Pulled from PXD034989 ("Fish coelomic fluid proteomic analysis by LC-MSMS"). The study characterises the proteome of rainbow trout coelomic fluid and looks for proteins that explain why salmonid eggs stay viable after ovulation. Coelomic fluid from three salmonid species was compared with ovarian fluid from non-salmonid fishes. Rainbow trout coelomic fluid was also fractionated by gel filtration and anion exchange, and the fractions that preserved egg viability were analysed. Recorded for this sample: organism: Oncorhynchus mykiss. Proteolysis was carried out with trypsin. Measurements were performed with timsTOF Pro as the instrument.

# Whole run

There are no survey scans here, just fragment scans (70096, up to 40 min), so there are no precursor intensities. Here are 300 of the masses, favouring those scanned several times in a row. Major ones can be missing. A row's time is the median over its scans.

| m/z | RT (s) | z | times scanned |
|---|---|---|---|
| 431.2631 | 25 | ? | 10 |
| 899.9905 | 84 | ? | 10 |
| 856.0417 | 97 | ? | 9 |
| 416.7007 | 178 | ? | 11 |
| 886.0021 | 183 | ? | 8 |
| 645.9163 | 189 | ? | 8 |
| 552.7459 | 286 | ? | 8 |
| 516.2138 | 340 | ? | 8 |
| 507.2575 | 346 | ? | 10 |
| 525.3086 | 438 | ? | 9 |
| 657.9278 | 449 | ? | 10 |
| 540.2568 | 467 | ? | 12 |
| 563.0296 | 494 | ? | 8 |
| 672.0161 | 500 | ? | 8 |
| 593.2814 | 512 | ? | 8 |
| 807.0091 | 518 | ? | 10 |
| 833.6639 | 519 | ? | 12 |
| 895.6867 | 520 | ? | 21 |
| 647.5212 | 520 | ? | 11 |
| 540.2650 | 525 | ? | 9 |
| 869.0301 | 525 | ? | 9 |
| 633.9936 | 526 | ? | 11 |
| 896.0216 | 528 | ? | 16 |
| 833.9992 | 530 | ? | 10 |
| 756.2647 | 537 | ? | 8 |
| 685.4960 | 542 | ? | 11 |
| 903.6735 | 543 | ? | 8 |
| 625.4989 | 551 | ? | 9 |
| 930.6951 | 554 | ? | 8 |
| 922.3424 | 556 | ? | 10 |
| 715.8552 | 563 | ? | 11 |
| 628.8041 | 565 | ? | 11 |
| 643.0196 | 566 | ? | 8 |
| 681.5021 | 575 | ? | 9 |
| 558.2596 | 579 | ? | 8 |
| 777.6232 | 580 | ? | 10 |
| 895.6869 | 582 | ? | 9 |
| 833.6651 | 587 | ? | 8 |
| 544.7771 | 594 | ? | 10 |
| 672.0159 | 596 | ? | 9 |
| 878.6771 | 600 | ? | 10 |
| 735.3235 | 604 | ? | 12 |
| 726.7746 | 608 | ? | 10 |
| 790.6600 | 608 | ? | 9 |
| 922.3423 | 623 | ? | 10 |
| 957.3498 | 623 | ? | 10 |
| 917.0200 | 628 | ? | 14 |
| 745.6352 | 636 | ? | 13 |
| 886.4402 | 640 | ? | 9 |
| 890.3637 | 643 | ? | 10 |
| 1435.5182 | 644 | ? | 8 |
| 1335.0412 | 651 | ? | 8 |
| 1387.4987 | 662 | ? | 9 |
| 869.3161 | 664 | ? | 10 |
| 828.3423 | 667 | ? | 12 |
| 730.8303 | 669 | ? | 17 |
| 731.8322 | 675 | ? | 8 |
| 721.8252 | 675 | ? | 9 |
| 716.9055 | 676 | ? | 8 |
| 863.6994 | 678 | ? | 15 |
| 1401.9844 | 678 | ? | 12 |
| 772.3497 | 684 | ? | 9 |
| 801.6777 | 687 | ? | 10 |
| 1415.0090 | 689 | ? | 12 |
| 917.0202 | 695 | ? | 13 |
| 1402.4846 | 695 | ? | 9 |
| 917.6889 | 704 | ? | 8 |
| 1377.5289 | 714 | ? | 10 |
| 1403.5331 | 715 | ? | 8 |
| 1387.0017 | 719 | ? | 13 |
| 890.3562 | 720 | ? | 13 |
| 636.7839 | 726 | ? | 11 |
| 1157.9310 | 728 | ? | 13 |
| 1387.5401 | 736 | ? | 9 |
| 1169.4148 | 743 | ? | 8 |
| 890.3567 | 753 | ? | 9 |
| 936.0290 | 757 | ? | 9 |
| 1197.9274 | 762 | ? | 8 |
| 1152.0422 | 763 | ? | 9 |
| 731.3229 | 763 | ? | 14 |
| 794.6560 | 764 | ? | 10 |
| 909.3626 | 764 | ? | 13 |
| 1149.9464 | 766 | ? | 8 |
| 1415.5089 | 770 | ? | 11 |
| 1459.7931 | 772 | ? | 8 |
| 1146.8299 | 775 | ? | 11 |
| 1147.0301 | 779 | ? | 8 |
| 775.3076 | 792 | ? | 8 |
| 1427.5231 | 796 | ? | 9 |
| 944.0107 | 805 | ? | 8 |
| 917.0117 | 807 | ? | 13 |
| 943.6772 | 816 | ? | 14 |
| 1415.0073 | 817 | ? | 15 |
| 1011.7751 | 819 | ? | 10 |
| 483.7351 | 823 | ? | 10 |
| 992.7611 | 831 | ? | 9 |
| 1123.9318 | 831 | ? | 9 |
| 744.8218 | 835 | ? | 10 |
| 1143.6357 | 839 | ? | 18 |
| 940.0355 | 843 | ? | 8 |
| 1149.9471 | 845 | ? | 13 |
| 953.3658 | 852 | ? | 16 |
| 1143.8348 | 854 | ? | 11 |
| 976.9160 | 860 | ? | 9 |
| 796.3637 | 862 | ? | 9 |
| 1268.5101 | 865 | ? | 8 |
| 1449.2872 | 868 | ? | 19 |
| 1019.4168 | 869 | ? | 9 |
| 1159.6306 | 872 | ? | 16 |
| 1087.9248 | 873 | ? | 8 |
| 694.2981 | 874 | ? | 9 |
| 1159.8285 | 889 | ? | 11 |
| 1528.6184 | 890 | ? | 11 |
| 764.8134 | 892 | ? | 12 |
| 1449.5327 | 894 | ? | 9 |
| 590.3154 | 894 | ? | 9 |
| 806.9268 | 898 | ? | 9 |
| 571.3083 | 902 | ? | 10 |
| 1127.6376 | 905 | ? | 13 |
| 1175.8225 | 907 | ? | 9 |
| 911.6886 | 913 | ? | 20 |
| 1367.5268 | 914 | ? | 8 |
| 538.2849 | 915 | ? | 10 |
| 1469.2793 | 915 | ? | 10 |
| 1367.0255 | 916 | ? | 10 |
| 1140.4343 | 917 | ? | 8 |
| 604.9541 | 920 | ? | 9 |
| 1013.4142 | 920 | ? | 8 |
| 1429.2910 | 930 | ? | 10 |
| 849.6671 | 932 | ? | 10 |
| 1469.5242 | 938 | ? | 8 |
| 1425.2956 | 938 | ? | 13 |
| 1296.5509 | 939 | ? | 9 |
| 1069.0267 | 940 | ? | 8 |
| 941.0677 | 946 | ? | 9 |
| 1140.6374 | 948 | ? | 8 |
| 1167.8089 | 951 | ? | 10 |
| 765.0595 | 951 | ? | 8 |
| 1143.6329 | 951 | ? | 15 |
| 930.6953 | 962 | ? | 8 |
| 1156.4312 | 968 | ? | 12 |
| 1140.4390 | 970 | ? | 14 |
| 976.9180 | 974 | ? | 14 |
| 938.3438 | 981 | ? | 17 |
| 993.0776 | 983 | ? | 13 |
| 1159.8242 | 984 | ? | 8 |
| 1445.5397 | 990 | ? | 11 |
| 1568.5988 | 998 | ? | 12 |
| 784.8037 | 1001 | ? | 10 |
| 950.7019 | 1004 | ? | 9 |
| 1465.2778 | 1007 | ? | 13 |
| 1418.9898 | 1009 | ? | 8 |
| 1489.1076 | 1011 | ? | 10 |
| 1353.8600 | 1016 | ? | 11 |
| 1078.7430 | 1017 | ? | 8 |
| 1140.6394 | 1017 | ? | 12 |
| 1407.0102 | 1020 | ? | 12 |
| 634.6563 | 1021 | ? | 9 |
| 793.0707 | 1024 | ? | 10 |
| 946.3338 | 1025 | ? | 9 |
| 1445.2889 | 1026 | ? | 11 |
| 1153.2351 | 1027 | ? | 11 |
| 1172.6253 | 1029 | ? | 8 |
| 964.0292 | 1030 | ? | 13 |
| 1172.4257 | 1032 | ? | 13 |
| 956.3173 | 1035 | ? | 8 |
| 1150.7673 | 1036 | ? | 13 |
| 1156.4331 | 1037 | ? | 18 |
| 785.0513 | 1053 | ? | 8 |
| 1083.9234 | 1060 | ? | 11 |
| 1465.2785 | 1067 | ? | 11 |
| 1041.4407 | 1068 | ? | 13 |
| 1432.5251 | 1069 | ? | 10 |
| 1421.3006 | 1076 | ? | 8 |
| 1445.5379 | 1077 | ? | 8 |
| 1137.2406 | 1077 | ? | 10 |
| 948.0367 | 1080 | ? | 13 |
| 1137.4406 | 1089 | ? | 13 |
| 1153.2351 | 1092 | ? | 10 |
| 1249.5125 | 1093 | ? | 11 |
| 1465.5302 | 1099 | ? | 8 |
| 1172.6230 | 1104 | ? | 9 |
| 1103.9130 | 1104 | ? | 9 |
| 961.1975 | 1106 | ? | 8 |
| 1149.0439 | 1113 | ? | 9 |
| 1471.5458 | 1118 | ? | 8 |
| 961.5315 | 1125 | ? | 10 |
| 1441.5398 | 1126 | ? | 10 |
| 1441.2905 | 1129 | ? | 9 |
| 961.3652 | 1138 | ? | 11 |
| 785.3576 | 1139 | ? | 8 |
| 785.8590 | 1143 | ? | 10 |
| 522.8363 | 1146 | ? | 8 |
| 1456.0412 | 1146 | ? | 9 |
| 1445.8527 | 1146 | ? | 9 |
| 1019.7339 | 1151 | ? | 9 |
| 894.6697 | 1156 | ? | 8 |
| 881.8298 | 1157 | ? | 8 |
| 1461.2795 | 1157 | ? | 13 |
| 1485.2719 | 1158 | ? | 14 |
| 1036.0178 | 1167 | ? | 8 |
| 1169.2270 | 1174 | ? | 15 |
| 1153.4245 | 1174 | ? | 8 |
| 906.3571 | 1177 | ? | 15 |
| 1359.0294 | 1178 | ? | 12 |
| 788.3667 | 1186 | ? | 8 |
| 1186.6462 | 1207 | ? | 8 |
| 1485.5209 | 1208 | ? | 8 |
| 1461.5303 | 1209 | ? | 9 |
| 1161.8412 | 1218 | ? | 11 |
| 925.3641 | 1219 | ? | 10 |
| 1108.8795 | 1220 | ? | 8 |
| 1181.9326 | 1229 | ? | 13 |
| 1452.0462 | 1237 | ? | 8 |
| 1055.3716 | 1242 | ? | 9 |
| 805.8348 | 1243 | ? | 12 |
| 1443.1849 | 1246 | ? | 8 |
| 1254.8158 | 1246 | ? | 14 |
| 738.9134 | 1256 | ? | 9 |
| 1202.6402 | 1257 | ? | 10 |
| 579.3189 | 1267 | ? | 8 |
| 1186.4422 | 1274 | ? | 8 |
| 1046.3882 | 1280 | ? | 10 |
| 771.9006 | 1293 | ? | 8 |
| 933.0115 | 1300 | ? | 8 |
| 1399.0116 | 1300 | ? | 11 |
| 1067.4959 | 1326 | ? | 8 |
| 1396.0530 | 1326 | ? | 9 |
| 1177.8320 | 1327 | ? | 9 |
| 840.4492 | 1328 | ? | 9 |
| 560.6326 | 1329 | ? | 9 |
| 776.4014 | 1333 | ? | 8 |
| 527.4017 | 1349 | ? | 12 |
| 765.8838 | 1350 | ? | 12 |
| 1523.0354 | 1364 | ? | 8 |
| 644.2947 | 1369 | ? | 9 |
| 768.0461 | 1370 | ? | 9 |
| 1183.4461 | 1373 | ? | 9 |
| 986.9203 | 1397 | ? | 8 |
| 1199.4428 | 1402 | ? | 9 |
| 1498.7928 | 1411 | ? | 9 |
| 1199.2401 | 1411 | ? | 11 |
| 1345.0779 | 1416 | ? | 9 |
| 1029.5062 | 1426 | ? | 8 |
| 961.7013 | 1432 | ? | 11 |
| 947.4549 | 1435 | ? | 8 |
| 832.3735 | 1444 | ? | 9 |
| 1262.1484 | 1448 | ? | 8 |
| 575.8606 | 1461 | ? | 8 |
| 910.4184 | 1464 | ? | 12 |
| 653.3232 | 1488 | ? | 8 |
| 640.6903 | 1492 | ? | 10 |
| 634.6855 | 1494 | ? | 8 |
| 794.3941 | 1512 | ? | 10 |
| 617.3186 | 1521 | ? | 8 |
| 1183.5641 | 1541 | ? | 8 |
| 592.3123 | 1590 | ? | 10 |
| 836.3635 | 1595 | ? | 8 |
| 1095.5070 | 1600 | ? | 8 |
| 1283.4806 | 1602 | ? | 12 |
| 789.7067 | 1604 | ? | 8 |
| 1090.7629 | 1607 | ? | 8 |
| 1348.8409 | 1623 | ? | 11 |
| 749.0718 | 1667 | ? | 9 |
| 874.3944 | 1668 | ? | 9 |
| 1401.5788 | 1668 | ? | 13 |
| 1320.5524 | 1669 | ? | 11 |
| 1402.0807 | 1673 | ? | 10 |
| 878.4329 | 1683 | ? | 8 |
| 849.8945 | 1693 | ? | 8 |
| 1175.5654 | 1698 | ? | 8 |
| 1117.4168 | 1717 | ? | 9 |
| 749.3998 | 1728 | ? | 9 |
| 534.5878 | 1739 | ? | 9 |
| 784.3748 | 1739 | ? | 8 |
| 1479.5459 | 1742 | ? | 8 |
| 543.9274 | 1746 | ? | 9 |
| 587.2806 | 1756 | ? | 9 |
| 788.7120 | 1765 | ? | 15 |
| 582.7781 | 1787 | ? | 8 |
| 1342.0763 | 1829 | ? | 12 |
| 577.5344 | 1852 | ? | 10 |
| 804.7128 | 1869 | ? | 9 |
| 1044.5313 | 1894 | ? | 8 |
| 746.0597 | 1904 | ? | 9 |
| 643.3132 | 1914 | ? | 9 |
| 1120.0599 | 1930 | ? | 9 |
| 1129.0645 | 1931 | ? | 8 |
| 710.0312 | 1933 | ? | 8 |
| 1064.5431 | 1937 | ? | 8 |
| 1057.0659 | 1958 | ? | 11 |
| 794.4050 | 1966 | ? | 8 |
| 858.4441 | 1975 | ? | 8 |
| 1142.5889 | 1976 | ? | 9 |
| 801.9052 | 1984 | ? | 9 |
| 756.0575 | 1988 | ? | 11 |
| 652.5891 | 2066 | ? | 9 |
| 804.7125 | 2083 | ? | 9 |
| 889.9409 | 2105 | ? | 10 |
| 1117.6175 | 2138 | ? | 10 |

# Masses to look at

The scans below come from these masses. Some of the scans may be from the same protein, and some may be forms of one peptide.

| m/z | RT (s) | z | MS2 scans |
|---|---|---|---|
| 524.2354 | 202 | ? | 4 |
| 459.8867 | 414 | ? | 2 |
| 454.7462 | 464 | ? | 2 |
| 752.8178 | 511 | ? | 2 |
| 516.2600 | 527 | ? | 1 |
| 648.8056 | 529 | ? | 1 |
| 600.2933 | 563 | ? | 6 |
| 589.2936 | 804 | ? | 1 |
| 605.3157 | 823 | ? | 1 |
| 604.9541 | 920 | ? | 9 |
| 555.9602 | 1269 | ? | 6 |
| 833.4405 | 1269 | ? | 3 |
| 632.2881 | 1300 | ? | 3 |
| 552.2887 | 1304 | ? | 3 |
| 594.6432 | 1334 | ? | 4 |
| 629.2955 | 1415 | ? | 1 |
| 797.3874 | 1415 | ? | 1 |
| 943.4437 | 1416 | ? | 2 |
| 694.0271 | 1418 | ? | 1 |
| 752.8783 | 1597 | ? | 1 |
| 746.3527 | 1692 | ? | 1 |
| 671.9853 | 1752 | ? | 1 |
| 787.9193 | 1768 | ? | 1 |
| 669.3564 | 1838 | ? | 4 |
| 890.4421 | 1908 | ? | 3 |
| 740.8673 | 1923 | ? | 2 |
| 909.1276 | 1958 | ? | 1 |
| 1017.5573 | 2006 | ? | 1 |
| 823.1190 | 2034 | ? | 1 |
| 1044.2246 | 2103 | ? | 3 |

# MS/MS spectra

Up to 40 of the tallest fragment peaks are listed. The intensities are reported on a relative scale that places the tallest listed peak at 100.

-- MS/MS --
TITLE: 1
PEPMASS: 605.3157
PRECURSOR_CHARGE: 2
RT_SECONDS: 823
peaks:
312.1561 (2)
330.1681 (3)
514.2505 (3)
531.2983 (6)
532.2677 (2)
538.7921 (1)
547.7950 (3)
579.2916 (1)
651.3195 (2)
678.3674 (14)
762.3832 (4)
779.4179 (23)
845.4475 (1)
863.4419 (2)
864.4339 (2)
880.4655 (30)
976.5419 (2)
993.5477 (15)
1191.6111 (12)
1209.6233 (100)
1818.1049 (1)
Leading candidate: DTLTTFNNRK, probability 99%
Labelled peaks: [(312.1561, "b3-H2O"), (330.1681, "b3"), (514.2505, "b5-H2O"), (531.2983, "y4"), (532.2677, "b5"), (538.7921, "y9-H2O^2"), (547.7950, "y9^2"), (678.3674, "y5"), (762.3832, "y6-NH3"), (779.4179, "y6"), (863.4419, "y7-NH3"), (880.4655, "y7"), (993.5477, "y8"), (1209.6233, "parent")]

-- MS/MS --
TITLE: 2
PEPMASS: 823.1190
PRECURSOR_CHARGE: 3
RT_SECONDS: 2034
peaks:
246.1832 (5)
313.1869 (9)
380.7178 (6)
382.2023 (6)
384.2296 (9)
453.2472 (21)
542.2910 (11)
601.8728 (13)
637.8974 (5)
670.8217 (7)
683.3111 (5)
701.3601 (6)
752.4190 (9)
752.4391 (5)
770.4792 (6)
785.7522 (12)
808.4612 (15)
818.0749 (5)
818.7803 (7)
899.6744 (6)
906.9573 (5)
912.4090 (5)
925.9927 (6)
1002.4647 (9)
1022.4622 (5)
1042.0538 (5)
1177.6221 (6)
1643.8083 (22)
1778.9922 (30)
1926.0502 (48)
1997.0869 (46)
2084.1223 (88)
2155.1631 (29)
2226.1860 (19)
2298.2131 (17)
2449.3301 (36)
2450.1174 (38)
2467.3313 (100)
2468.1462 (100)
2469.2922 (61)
Leading candidate: IGAAASAFYINDAATLFPRTVVAK, probability 90%
Labelled peaks: [(313.1869, "b4"), (384.2296, "b5"), (453.2472, "b6-H2O"), (542.2910, "b7"), (601.8728, "y11^2"), (770.4792, "y7"), (808.4612, "y15^2"), (1177.6221, "y23^2"), (1778.9922, "y16"), (1926.0502, "y17"), (1997.0869, "y18"), (2084.1223, "y19"), (2155.1631, "y20"), (2226.1860, "y21"), (2467.3313, "parent")]

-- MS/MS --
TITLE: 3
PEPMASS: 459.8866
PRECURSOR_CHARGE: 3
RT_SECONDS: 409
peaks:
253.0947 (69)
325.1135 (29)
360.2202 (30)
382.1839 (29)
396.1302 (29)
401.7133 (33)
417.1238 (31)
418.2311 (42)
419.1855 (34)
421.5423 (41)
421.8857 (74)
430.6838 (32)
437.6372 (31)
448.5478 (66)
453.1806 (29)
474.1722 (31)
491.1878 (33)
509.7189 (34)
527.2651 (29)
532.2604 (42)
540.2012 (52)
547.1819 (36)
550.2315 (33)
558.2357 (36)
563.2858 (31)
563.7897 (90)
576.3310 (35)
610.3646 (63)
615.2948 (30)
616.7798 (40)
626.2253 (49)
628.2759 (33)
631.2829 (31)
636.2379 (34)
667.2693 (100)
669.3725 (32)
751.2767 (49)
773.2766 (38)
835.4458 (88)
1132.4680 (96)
Leading candidate: DHGSEQNHINVK, probability 90%
Labelled peaks: [(253.0947, "b2"), (360.2202, "y3"), (418.2311, "y7-NH3^2"), (421.5423, "y11^3"), (453.1806, "b8^2"), (509.7189, "b9^2"), (558.2357, "b10-NH3^2"), (563.2858, "y10^2"), (610.3646, "y5"), (636.2379, "b6-H2O"), (751.2767, "b7-NH3"), (835.4458, "y7-NH3"), (1132.4680, "b10")]

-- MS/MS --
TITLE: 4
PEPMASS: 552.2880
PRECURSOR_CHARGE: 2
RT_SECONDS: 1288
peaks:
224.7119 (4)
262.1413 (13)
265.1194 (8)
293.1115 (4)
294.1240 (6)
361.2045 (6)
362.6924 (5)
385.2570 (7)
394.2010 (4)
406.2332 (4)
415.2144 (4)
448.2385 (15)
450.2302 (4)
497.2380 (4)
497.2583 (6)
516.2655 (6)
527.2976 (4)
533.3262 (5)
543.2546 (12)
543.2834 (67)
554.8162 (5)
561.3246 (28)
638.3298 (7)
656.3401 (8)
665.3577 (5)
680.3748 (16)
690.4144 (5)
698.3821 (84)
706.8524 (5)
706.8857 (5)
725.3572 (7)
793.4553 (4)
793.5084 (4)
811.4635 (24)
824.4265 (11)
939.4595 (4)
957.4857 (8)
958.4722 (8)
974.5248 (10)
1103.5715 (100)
Leading candidate: EYIHLSVDK, probability 99%
Labelled peaks: [(262.1413, "y2"), (265.1194, "a2"), (293.1115, "b2"), (361.2045, "y3"), (406.2332, "y7^2"), (415.2144, "int. LSVD"), (448.2385, "y4"), (527.2976, "int. YIHL"), (543.2546, "b4"), (543.2834, "parent-H2O^2"), (561.3246, "y5"), (638.3298, "b5-H2O"), (656.3401, "b5"), (680.3748, "y6-H2O"), (698.3821, "y6"), (725.3572, "b6-H2O"), (793.4553, "y7-H2O"), (811.4635, "y7"), (824.4265, "b7-H2O"), (939.4595, "b8-H2O"), (974.5248, "y8"), (1103.5715, "parent")]

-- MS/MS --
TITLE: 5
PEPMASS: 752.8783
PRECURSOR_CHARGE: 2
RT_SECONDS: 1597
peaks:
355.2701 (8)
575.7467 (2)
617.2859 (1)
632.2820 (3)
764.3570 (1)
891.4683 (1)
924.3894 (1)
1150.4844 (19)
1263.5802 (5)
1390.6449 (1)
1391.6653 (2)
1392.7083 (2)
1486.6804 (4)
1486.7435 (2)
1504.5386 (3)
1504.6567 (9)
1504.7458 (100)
Leading candidate: LKIPEC[Carbamidomethyl]FEEPSR, probability 99%
Labelled peaks: [(355.2701, "b3"), (575.7467, "y9^2"), (617.2859, "y5"), (632.2820, "y10^2"), (764.3570, "y6"), (924.3894, "y7"), (1150.4844, "y9"), (1263.5802, "y10"), (1391.6653, "y11"), (1504.7458, "parent")]

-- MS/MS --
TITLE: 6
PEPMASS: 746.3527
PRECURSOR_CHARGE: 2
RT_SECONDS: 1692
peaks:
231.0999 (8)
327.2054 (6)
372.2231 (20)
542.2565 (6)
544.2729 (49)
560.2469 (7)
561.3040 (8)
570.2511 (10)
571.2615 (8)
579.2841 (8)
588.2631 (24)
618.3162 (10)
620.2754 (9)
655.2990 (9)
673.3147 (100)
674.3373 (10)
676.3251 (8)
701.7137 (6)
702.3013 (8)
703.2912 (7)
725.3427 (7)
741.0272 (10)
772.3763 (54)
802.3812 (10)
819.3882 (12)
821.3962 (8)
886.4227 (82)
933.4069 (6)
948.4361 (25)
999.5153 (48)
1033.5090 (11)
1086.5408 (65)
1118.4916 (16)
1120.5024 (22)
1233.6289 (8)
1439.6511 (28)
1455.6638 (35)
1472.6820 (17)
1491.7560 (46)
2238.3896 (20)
Leading candidate: EEFSLNVEGDPGAK, probability 99%
Labelled peaks: [(231.0999, "a2"), (327.2054, "int. LNV"), (372.2231, "y4"), (544.2729, "y6"), (588.2631, "b5-H2O"), (655.2990, "y7-H2O"), (673.3147, "y7"), (702.3013, "b6-H2O"), (703.2912, "b6-NH3"), (772.3763, "y8"), (819.3882, "b7"), (886.4227, "y9"), (948.4361, "b8"), (999.5153, "y10"), (1086.5408, "y11"), (1233.6289, "y12")]

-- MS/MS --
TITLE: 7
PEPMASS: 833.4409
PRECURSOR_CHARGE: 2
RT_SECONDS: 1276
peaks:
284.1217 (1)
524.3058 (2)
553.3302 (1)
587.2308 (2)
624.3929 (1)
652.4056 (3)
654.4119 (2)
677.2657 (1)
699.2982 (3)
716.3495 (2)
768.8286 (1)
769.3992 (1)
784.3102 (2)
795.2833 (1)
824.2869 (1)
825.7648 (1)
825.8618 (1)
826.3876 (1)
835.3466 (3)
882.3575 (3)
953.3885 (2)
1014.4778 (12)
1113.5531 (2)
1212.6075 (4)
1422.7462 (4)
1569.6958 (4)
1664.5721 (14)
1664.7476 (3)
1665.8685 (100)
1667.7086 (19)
Leading candidate: KDPIVVPDNNYVHR, probability 90%
Labelled peaks: [(553.3302, "b5"), (652.4056, "b6"), (769.3992, "y13^2"), (1014.4778, "y8"), (1113.5531, "y9"), (1212.6075, "y10"), (1422.7462, "y12"), (1665.8685, "parent")]

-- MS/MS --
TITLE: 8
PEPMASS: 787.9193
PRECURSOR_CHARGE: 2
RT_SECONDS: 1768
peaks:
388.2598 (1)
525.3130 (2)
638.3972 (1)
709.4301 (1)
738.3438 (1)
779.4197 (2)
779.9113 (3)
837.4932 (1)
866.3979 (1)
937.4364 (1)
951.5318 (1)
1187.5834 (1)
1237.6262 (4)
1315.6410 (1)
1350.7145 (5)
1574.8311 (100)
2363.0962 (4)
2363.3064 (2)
Leading candidate: [Gln->pyro-Glu]-QILGDNNQALHQLK, probability 99%
Labelled peaks: [(388.2598, "y3"), (525.3130, "y4"), (638.3972, "y5"), (709.4301, "y6"), (738.3438, "b7"), (837.4932, "y7"), (866.3979, "b8"), (937.4364, "b9"), (951.5318, "y8"), (1187.5834, "b11"), (1237.6262, "y11"), (1315.6410, "b12"), (1350.7145, "y12"), (1574.8311, "parent")]

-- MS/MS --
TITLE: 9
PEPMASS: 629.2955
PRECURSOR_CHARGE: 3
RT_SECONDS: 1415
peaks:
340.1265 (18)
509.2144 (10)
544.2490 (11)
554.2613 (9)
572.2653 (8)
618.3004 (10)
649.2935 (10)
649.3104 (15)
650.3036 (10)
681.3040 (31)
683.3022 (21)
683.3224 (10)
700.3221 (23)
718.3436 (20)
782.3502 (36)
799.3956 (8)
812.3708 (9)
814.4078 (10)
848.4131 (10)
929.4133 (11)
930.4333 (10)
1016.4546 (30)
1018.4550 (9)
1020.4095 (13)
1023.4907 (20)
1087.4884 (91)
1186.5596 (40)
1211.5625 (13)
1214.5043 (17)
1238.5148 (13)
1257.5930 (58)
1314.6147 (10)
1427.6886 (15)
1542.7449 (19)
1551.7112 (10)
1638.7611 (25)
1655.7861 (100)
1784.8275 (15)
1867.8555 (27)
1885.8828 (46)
Leading candidate: TENNLQVASFTYSHM[Oxidation]K, probability 99%
Labelled peaks: [(544.2490, "y9^2"), (554.2613, "b5-H2O"), (572.2653, "b5"), (649.2935, "y11-NH3^2"), (681.3040, "y5"), (683.3022, "b6-NH3"), (700.3221, "b6"), (782.3502, "y6"), (799.3956, "b7"), (929.4133, "y7"), (1016.4546, "y8"), (1023.4907, "y9-CH4SO"), (1087.4884, "y9"), (1186.5596, "y10"), (1314.6147, "y11"), (1427.6886, "y12"), (1638.7611, "y14-NH3"), (1655.7861, "y14"), (1784.8275, "y15"), (1885.8828, "parent")]

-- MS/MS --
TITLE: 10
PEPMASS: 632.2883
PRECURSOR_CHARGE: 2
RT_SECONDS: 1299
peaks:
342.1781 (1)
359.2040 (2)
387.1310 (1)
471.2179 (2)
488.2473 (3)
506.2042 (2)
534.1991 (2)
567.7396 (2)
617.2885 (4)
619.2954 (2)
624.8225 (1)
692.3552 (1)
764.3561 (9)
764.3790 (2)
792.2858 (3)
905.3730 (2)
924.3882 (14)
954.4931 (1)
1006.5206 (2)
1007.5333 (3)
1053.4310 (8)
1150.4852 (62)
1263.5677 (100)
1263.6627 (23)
Against scan 5, the neutral mass is about 241.18 Da lighter. Recurring here: scan 5's y5, y6, y7 and y9.
Leading candidate: IPEC[Carbamidomethyl]FEEPSR, probability 99%
Labelled peaks: [(342.1781, "y3-NH3"), (359.2040, "y3"), (387.1310, "int. PEC[Carbamidomethyl]"), (471.2179, "y4-NH3"), (488.2473, "y4"), (534.1991, "int. PEC[Carbamidomethyl]F"), (617.2885, "y5"), (764.3561, "y6"), (792.2858, "int. PEC[Carbamidomethyl]FEE"), (905.3730, "b7"), (924.3882, "y7"), (1053.4310, "y8"), (1150.4852, "y9"), (1263.5677, "parent")]

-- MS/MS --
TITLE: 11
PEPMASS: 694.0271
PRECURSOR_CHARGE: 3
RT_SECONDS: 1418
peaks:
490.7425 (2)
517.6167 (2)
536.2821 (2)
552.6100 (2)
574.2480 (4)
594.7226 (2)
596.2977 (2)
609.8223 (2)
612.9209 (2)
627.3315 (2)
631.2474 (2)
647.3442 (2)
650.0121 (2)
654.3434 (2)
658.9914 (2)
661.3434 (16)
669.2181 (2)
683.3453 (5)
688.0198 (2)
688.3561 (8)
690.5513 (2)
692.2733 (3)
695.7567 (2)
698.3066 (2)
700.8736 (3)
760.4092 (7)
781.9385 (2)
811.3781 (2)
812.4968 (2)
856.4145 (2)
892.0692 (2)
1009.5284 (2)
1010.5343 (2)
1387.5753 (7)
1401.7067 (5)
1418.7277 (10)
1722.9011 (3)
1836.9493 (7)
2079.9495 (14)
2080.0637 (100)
Leading candidate: DKNSEKQIQFTVVATSER, probability 90%
Labelled peaks: [(574.2480, "b5"), (688.0198, "parent-H2O^3"), (688.3561, "parent-NH3^3"), (1009.5284, "y9"), (1010.5343, "y9 iso1"), (1401.7067, "b12-NH3"), (1418.7277, "b12"), (1722.9011, "y15"), (1836.9493, "y16"), (2080.0637, "parent")]

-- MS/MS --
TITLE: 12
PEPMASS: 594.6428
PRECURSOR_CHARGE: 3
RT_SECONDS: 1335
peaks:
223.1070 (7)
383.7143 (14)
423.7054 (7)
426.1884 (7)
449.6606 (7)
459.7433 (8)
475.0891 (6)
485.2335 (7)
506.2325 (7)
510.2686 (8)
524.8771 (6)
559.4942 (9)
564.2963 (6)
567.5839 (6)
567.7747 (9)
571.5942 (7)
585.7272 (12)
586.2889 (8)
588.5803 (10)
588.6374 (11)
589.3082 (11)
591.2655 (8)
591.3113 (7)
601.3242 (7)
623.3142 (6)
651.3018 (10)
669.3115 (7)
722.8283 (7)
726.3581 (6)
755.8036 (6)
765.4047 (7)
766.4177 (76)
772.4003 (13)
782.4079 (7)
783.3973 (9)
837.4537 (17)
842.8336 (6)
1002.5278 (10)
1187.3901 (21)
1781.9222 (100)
Leading candidate: [Gln->pyro-Glu]-QKGEGVSLYAPSHGLQK, probability 90%
Labelled peaks: [(223.1070, "b2-NH3"), (383.7143, "y7^2"), (588.6374, "parent-H2O^3"), (651.3018, "b7-H2O"), (669.3115, "b7"), (766.4177, "y7"), (782.4079, "b8"), (837.4537, "y8"), (1781.9222, "parent")]

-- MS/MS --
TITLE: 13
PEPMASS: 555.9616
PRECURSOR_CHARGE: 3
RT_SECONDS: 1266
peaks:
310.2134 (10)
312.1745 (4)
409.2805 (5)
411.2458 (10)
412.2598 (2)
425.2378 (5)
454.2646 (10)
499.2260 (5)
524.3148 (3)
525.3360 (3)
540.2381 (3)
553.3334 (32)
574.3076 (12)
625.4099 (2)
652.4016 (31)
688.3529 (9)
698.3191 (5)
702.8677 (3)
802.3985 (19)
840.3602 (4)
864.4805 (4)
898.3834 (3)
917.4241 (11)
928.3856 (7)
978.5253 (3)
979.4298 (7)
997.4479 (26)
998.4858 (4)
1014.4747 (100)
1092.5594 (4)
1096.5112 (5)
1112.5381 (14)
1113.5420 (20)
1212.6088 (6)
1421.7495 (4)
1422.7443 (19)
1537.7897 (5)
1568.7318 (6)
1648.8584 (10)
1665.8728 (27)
The same neutral mass as scan 7, in a different charge state and at about the same time. Recurring here: scan 7's b5, b6, y8, y9, y10 and y12.
Leading candidate: KDPIVVPDNNYVHR, probability 99%
Labelled peaks: [(310.2134, "int. PIV"), (312.1745, "y2"), (409.2805, "int. PIVV"), (411.2458, "y3"), (425.2378, "int. DPIV"), (454.2646, "b4"), (499.2260, "y8-NH3^2"), (525.3360, "a5"), (553.3334, "b5"), (574.3076, "y4"), (652.4016, "b6"), (688.3529, "y5"), (702.8677, "y12-H2O^2"), (802.3985, "y6"), (864.4805, "b8"), (917.4241, "y7"), (978.5253, "b9"), (997.4479, "y8-NH3"), (1014.4747, "y8"), (1092.5594, "b10"), (1096.5112, "y9-NH3"), (1113.5420, "y9"), (1212.6088, "y10"), (1422.7443, "y12"), (1665.8728, "parent")]

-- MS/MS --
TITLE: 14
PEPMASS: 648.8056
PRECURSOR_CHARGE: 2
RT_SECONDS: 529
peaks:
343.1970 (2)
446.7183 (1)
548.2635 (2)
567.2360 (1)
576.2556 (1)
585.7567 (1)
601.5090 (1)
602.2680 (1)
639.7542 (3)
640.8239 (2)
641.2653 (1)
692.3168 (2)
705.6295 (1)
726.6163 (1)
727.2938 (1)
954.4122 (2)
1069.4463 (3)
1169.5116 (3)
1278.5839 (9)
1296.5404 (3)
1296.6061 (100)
Leading candidate: KVDDFSGSNEAK, probability 90%
Labelled peaks: [(343.1970, "b3"), (548.2635, "y5"), (567.2360, "b11-NH3^2"), (692.3168, "b6"), (954.4122, "y9"), (1069.4463, "y10"), (1296.6061, "parent")]

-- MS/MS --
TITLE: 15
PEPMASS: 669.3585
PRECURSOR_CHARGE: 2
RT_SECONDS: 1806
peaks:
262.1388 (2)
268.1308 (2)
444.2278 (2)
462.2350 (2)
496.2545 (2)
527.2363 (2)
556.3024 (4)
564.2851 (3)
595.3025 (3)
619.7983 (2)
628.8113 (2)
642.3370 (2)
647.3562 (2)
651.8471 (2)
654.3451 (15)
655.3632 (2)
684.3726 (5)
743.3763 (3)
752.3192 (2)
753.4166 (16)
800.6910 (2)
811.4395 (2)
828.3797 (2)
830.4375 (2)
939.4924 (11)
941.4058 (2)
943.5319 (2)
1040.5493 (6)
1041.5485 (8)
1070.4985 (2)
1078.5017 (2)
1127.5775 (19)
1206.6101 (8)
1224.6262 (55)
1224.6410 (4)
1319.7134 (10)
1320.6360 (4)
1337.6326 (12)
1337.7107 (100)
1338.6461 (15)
Leading candidate: IPSTWVTAYTAK, probability 99%
Labelled peaks: [(564.2851, "y10^2"), (654.3451, "y6"), (684.3726, "b6"), (753.4166, "y7"), (939.4924, "y8"), (1040.5493, "y9"), (1127.5775, "y10"), (1206.6101, "y11-H2O"), (1224.6262, "y11"), (1337.7107, "parent")]

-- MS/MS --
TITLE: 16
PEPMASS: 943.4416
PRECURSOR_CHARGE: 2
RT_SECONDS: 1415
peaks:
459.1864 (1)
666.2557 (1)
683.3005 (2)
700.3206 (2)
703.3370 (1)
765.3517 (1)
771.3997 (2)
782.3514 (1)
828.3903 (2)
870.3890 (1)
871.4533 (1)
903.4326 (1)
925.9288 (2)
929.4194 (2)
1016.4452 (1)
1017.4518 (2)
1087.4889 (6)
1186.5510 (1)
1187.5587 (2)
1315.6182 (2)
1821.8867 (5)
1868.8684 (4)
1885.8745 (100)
The same neutral mass as scan 9, in a different charge state and at about the same time. The peaks in common include scan 9's b6, y6, y7, y8, y9 and y10.
Leading candidate: TENNLQVASFTYSHM[Oxidation]K, probability 90%
Labelled peaks: [(459.1864, "b4"), (683.3005, "b6-NH3"), (700.3206, "b6"), (782.3514, "y6"), (828.3903, "y14^2"), (870.3890, "b15^2"), (929.4194, "y7"), (1016.4452, "y8"), (1087.4889, "y9"), (1186.5510, "y10"), (1187.5587, "b11-H2O"), (1885.8745, "parent")]

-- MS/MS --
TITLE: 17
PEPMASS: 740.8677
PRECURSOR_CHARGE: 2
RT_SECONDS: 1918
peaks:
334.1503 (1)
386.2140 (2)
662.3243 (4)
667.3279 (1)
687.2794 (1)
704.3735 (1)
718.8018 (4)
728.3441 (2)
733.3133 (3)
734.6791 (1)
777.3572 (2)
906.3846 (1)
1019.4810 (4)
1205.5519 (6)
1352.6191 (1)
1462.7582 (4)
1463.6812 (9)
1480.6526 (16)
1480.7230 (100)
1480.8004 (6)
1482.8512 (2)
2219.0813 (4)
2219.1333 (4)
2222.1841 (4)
Leading candidate: KFWIEDFEPNR, probability 90%
Labelled peaks: [(386.2140, "y3"), (662.3243, "y5"), (704.3735, "b5"), (777.3572, "y6"), (906.3846, "y7"), (1019.4810, "y8"), (1205.5519, "y9"), (1352.6191, "y10"), (1480.7230, "parent")]

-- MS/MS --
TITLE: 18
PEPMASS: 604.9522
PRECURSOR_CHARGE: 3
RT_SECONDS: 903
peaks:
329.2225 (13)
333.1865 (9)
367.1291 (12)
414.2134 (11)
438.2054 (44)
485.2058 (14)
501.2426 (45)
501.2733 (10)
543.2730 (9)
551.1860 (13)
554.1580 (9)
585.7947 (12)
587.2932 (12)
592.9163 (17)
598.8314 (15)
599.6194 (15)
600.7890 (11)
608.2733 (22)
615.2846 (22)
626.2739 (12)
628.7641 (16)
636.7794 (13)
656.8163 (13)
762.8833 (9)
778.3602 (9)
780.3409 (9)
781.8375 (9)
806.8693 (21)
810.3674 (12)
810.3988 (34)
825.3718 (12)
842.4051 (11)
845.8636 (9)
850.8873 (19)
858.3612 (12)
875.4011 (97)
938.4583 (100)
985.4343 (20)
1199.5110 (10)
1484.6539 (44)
Leading candidate: ISKPDGPDQPYNPNDR, probability 99%
Labelled peaks: [(329.2225, "b3"), (438.2054, "y7^2"), (501.2426, "y4"), (608.2733, "y10^2"), (615.2846, "y5"), (636.7794, "y11^2"), (656.8163, "b12^2"), (778.3602, "y6"), (806.8693, "y14^2"), (810.3988, "b8"), (858.3612, "y7-NH3"), (875.4011, "y7"), (938.4583, "b9"), (985.4343, "y8-H2O"), (1484.6539, "y13")]

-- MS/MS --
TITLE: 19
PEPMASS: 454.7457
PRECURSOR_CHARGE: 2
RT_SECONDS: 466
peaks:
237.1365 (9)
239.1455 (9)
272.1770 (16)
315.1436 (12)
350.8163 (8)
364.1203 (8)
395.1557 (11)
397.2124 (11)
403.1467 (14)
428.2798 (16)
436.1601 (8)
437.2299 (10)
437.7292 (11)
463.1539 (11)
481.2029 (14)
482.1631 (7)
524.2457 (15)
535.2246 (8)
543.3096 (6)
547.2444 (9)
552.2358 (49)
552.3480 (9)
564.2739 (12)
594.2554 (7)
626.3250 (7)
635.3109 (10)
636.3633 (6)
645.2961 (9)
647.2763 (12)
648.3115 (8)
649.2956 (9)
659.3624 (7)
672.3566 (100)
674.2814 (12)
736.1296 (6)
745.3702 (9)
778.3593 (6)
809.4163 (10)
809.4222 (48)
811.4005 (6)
Leading candidate: VHEDAPLK, probability 75%; alternatively VHEDAPIK, probability 20%
Labelled peaks under the best match: [(237.1365, "b2"), (428.2798, "y4"), (481.2029, "b4"), (524.2457, "a5"), (543.3096, "y5"), (552.2358, "b5"), (649.2956, "b6"), (672.3566, "y6"), (809.4163, "y7")]

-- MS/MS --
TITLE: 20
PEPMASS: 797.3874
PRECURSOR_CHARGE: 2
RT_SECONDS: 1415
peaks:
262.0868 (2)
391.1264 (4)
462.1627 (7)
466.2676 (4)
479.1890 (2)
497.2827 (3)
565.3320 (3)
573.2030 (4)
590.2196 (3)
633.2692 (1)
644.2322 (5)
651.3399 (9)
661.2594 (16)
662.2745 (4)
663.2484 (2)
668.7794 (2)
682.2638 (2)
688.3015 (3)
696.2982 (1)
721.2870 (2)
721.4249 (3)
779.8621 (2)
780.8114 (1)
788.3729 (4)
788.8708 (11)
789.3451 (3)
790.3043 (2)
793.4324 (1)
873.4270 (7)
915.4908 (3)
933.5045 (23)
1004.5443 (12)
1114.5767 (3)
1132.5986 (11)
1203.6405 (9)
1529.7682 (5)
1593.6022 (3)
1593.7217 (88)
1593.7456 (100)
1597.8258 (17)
Leading candidate: M[Oxidation]NEAQAPDGVVGVYK, probability 99%
Labelled peaks: [(262.0868, "b2"), (391.1264, "b3"), (462.1627, "b4"), (466.2676, "y4"), (565.3320, "y5"), (573.2030, "b5-NH3"), (590.2196, "b5"), (633.2692, "a6"), (644.2322, "b6-NH3"), (661.2594, "b6"), (721.4249, "y7"), (788.3729, "parent-H2O^2"), (788.8708, "parent-NH3^2"), (915.4908, "y9-H2O"), (933.5045, "y9"), (1004.5443, "y10"), (1114.5767, "y11-H2O"), (1132.5986, "y11"), (1203.6405, "y12")]

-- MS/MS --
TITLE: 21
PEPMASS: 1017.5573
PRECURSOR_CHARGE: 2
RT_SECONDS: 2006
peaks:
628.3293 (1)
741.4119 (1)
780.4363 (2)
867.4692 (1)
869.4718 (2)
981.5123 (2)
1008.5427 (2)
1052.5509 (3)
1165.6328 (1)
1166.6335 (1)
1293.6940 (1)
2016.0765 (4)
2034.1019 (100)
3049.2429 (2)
Leading candidate: SIIDQALQLANSPSAHALGK, probability 90%
Labelled peaks: [(628.3293, "b6"), (741.4119, "b7"), (780.4363, "y8"), (867.4692, "y9"), (869.4718, "b8"), (981.5123, "y10"), (1008.5427, "parent-H2O^2"), (1052.5509, "y11"), (1165.6328, "y12"), (1166.6335, "y12 iso1"), (1293.6940, "y13"), (2034.1019, "parent")]

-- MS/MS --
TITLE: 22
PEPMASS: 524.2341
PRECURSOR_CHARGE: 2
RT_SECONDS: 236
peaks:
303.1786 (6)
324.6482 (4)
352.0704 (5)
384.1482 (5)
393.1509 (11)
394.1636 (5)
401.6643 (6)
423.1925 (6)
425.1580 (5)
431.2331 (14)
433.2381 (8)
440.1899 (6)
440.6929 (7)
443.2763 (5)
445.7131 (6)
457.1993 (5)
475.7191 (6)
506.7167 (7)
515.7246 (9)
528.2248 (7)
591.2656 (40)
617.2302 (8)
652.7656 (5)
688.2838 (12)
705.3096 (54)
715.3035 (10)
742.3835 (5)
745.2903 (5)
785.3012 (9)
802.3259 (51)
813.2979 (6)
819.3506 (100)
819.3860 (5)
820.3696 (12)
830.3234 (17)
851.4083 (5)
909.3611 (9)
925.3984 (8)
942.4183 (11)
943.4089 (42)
Leading candidate: DLNNC[Carbamidomethyl]QQR, probability 99%
Labelled peaks: [(303.1786, "y2"), (401.6643, "y6-NH3^2"), (431.2331, "y3"), (457.1993, "b4"), (515.7246, "parent-NH3^2"), (591.2656, "y4"), (617.2302, "b5"), (688.2838, "y5-NH3"), (705.3096, "y5"), (745.2903, "b6"), (802.3259, "y6-NH3"), (819.3506, "y6")]

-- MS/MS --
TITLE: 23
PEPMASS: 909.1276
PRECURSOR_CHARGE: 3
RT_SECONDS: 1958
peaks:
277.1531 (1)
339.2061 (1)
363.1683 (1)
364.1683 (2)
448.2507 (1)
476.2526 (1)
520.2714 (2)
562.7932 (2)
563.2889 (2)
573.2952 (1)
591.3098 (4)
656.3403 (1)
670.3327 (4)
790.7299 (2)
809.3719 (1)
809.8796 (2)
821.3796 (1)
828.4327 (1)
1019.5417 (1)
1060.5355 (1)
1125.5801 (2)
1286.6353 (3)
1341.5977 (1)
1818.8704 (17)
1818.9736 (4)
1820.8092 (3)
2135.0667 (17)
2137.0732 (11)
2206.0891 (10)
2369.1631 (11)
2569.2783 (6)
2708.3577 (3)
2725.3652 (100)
Leading candidate: GVSLYAPSHGLQEVYFDSNSWKIK, probability 90%
Labelled peaks: [(339.2061, "b4-H2O"), (520.2714, "b5"), (562.7932, "y9^2"), (573.2952, "b6-H2O"), (591.3098, "b6"), (670.3327, "b13^2"), (2135.0667, "y18"), (2206.0891, "y19"), (2369.1631, "y20"), (2569.2783, "y22"), (2725.3652, "parent")]

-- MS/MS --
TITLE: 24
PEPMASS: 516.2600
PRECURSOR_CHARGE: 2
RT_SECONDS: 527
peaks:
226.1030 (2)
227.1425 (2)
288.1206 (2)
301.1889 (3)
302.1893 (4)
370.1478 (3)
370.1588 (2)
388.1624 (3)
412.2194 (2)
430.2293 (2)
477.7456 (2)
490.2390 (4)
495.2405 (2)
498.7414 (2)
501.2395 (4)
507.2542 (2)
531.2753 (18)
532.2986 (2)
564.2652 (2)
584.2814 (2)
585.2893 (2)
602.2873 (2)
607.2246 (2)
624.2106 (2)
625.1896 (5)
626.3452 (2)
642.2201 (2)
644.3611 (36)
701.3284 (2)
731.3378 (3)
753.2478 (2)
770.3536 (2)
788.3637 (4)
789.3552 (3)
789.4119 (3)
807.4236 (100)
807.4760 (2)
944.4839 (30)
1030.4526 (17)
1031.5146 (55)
Leading candidate: SHYITEGPK, probability 99%
Labelled peaks: [(227.1425, "y2-NH3"), (288.1206, "int. TEG"), (301.1889, "y3"), (370.1478, "b3-H2O"), (388.1624, "b3"), (412.2194, "y4-H2O"), (430.2293, "y4"), (501.2395, "b4"), (507.2542, "parent-H2O^2"), (531.2753, "y5"), (584.2814, "b5-H2O"), (602.2873, "b5"), (626.3452, "y6-H2O"), (644.3611, "y6"), (731.3378, "b6"), (770.3536, "b7-H2O"), (788.3637, "b7"), (789.4119, "y7-H2O"), (807.4236, "y7"), (944.4839, "y8"), (1031.5146, "parent")]

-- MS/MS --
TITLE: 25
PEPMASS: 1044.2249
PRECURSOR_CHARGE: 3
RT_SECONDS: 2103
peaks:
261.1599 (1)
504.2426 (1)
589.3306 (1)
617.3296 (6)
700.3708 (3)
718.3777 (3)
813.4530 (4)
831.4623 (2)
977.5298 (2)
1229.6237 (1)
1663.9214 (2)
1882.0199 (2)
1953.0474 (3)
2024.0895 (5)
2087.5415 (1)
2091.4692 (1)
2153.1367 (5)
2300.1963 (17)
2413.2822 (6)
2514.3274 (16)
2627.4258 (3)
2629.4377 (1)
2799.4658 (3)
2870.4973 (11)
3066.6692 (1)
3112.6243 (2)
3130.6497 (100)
Leading candidate: FLAGDITIFEAAQALVAAVHM[Oxidation]VAADLETVK, probability 90%
Labelled peaks: [(261.1599, "b2"), (504.2426, "b5"), (589.3306, "a6"), (617.3296, "b6"), (700.3708, "y13^2"), (718.3777, "b7"), (813.4530, "b8-H2O"), (831.4623, "b8"), (1229.6237, "y11"), (1882.0199, "y18"), (1953.0474, "y19"), (2024.0895, "y20"), (2153.1367, "y21"), (2300.1963, "y22"), (2413.2822, "y23"), (2514.3274, "y24"), (2627.4258, "y25"), (2799.4658, "y27"), (2870.4973, "y28"), (3130.6497, "parent")]

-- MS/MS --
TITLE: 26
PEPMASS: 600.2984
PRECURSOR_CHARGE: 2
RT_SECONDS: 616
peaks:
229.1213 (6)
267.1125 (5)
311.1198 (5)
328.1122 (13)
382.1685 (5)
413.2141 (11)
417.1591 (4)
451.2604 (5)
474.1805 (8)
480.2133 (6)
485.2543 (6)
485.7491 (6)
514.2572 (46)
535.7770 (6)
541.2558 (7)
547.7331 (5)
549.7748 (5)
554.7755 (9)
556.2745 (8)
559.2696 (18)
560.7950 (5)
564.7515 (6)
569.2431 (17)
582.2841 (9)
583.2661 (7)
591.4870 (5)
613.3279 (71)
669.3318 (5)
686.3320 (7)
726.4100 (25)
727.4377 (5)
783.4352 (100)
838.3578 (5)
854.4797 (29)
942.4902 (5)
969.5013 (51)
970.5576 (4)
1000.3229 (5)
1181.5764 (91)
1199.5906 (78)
Leading candidate: ETDAGIVTHEK, probability 99%
Labelled peaks: [(328.1122, "b3-H2O"), (413.2141, "y3"), (417.1591, "b4"), (474.1805, "b5"), (485.2543, "y9^2"), (514.2572, "y4"), (535.7770, "y10^2"), (613.3279, "y5"), (686.3320, "b7"), (726.4100, "y6"), (783.4352, "y7"), (854.4797, "y8"), (969.5013, "y9"), (1199.5906, "parent")]

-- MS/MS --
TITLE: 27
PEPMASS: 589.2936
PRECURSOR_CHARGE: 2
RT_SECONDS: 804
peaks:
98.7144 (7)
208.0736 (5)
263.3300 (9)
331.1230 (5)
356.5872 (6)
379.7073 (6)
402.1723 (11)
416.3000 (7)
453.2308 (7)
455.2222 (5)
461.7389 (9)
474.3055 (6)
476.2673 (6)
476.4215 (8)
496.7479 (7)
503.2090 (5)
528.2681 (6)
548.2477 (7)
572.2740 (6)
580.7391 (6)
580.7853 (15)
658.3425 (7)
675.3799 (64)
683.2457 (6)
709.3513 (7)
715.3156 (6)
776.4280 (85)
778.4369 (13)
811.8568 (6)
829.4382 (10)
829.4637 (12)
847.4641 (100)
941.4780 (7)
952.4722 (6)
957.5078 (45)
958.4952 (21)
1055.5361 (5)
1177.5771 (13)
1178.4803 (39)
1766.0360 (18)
Leading candidate: DSQATSNVISR, probability 90%
Labelled peaks: [(331.1230, "b3"), (379.7073, "y7-H2O^2"), (474.3055, "y4"), (503.2090, "b5"), (580.7853, "parent-NH3^2"), (675.3799, "y6"), (776.4280, "y7"), (829.4637, "y8-H2O"), (847.4641, "y8"), (957.5078, "y9-H2O"), (958.4952, "y9-NH3"), (1177.5771, "parent")]

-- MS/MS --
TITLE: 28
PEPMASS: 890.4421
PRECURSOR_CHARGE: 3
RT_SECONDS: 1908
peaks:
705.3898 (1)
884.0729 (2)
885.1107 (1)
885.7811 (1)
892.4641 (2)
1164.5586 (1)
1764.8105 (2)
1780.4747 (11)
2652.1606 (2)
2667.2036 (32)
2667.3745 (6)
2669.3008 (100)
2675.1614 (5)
Leading candidate: GKGVSLYAPSHGLQEVYFDSNSWK, probability 60%; alternatively none of these, probability 40%
Labelled peaks: [(705.3898, "b7"), (1164.5586, "y20^2"), (2669.3008, "parent")]

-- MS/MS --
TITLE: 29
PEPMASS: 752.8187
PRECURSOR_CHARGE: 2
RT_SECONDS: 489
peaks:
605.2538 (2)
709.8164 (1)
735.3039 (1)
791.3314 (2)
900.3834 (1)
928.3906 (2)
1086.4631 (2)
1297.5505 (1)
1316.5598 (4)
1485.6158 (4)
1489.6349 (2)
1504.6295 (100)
Leading candidate: TSTEGTHWGGNDDK, probability 90%
Labelled peaks: [(605.2538, "y6"), (791.3314, "y7"), (900.3834, "b8"), (928.3906, "y8"), (1086.4631, "y10"), (1316.5598, "y12"), (1504.6295, "parent")]

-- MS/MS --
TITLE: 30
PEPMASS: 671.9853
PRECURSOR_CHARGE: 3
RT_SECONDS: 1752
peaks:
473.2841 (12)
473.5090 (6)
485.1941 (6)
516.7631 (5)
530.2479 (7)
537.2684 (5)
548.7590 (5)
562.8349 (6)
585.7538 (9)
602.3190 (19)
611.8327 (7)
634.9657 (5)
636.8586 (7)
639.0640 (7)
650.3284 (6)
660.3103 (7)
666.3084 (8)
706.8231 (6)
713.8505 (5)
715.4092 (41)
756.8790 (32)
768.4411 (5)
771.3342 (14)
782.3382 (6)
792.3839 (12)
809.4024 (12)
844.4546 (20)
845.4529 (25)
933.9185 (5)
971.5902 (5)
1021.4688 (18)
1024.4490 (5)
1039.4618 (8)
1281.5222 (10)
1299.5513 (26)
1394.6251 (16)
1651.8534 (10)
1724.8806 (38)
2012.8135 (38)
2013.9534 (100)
Leading candidate: EC[Carbamidomethyl]GRPPLGDGMELEGLQR, probability 90%
Labelled peaks: [(473.2841, "y4"), (485.1941, "b4-H2O"), (516.7631, "y9^2"), (537.2684, "int. PPLGDG"), (585.7538, "b11^2"), (602.3190, "y5"), (650.3284, "y12-H2O^2"), (666.3084, "parent-NH3^3"), (706.8231, "b13^2"), (715.4092, "y6"), (771.3342, "b14^2"), (792.3839, "b7-H2O"), (844.4546, "y7"), (1021.4688, "b10-H2O"), (1039.4618, "b10"), (1281.5222, "b12-H2O"), (1299.5513, "b12"), (1394.6251, "b13-H2O"), (1724.8806, "y16"), (2013.9534, "parent")]

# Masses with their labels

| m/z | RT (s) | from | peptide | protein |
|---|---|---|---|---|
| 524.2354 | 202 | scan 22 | DLNNC[Carbamidomethyl]QQR | vtg1 |
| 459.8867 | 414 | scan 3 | DHGSEQNHINVK | a variant or close relative of vtg1 |
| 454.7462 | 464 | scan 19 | VHEDAPLK (I or L uncertain) | vtg1 |
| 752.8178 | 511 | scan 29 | TSTEGTHWGGNDDK | Uncharacterized protein (A0A8C7VW61) |
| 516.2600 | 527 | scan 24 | SHYITEGPK | Uncharacterized protein (A0A8C7VW61) |
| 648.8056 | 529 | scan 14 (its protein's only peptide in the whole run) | KVDDFSGSNEAK | Thioredoxin domain-containing protein (A0A8C7PPC9) (rests on one peptide) |
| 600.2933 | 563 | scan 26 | ETDAGIVTHEK | Uncharacterized protein (A0A8C7VW61) |
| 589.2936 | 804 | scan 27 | DSQATSNVISR | a variant or close relative of vtg1 |
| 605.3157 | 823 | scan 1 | DTLTTFNNRK | a variant or close relative of vtg1 |
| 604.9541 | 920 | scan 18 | ISKPDGPDQPYNPNDR | a variant or close relative of vtg1 |
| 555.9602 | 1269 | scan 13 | KDPIVVPDNNYVHR | a variant or close relative of vtg1 |
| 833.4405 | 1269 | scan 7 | KDPIVVPDNNYVHR | a variant or close relative of vtg1 |
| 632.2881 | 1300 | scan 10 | IPEC[Carbamidomethyl]FEEPSR | Beta-2-glycoprotein 1 (A0A060YZ76) |
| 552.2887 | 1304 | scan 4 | EYIHLSVDK | Uncharacterized protein (A0A8C7VW61) |
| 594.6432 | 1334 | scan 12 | [Gln->pyro-Glu]-QKGEGVSLYAPSHGLQK | a variant or close relative of vtg1 |
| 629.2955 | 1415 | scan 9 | TENNLQVASFTYSHM[Oxidation]K | a variant or close relative of vtg1 |
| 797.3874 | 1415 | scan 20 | M[Oxidation]NEAQAPDGVVGVYK | Uncharacterized protein (A0A8C7VW61) |
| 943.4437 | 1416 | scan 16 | TENNLQVASFTYSHM[Oxidation]K | a variant or close relative of vtg1 |
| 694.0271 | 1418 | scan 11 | DKNSEKQIQFTVVATSER | a variant or close relative of vtg1 |
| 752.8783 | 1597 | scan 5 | LKIPEC[Carbamidomethyl]FEEPSR | Beta-2-glycoprotein 1 (A0A060YZ76) |
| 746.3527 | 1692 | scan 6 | EEFSLNVEGDPGAK | Uncharacterized protein (A0A8C7VW61) |
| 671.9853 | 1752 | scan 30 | EC[Carbamidomethyl]GRPPLGDGMELEGLQR | Beta-2-glycoprotein 1 (A0A060YZ76) |
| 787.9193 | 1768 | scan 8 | [Gln->pyro-Glu]-QILGDNNQALHQLK | Uncharacterized protein (A0A8C7VW61) |
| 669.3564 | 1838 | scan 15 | IPSTWVTAYTAK | Uncharacterized protein (A0A8C7VW61) |
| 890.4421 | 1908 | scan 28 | GKGVSLYAPSHGLQEVYFDSNSWK (uncertain) | a variant or close relative of vtg1, if the peptide is right |
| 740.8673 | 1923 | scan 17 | KFWIEDFEPNR | Beta-2-glycoprotein 1 (A0A060YZ76) |
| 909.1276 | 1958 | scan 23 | GVSLYAPSHGLQEVYFDSNSWKIK | a variant or close relative of vtg1 |
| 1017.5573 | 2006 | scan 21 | SIIDQALQLANSPSAHALGK | a variant or close relative of vtg1 |
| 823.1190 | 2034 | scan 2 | IGAAASAFYINDAATLFPRTVVAK | vtg1 |
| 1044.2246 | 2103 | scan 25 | FLAGDITIFEAAQALVAAVHM[Oxidation]VAADLETVK | vtg1 |

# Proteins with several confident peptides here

- Scans 1, 2, 3, 7, 9, 11, 12, 13, 16, 18, 19, 21, 22, 23, 25 and 27: 14 peptides of Vitellogenin (vtg1, Q92093, Oncorhynchus mykiss) or of its close relatives. Scan 28 may belong here too.
- Scans 4, 6, 8, 15, 20, 24, 26 and 29: 8 peptides of Uncharacterized protein (LOC110530587, A0A8C7VW61, Oncorhynchus mykiss). These scans cover residues 70-83, 445-453, 570-583, 702-710, 772-782, 1059-1070, 1198-1211 and 1359-1373 of its 1642 residues.
- Scans 5, 10, 17 and 30: 4 peptides of Beta-2-glycoprotein 1 (GSONMT00027813001, A0A060YZ76, Oncorhynchus mykiss). These scans cover residues 25-42, 282-292 and 323-334 of its 351 residues.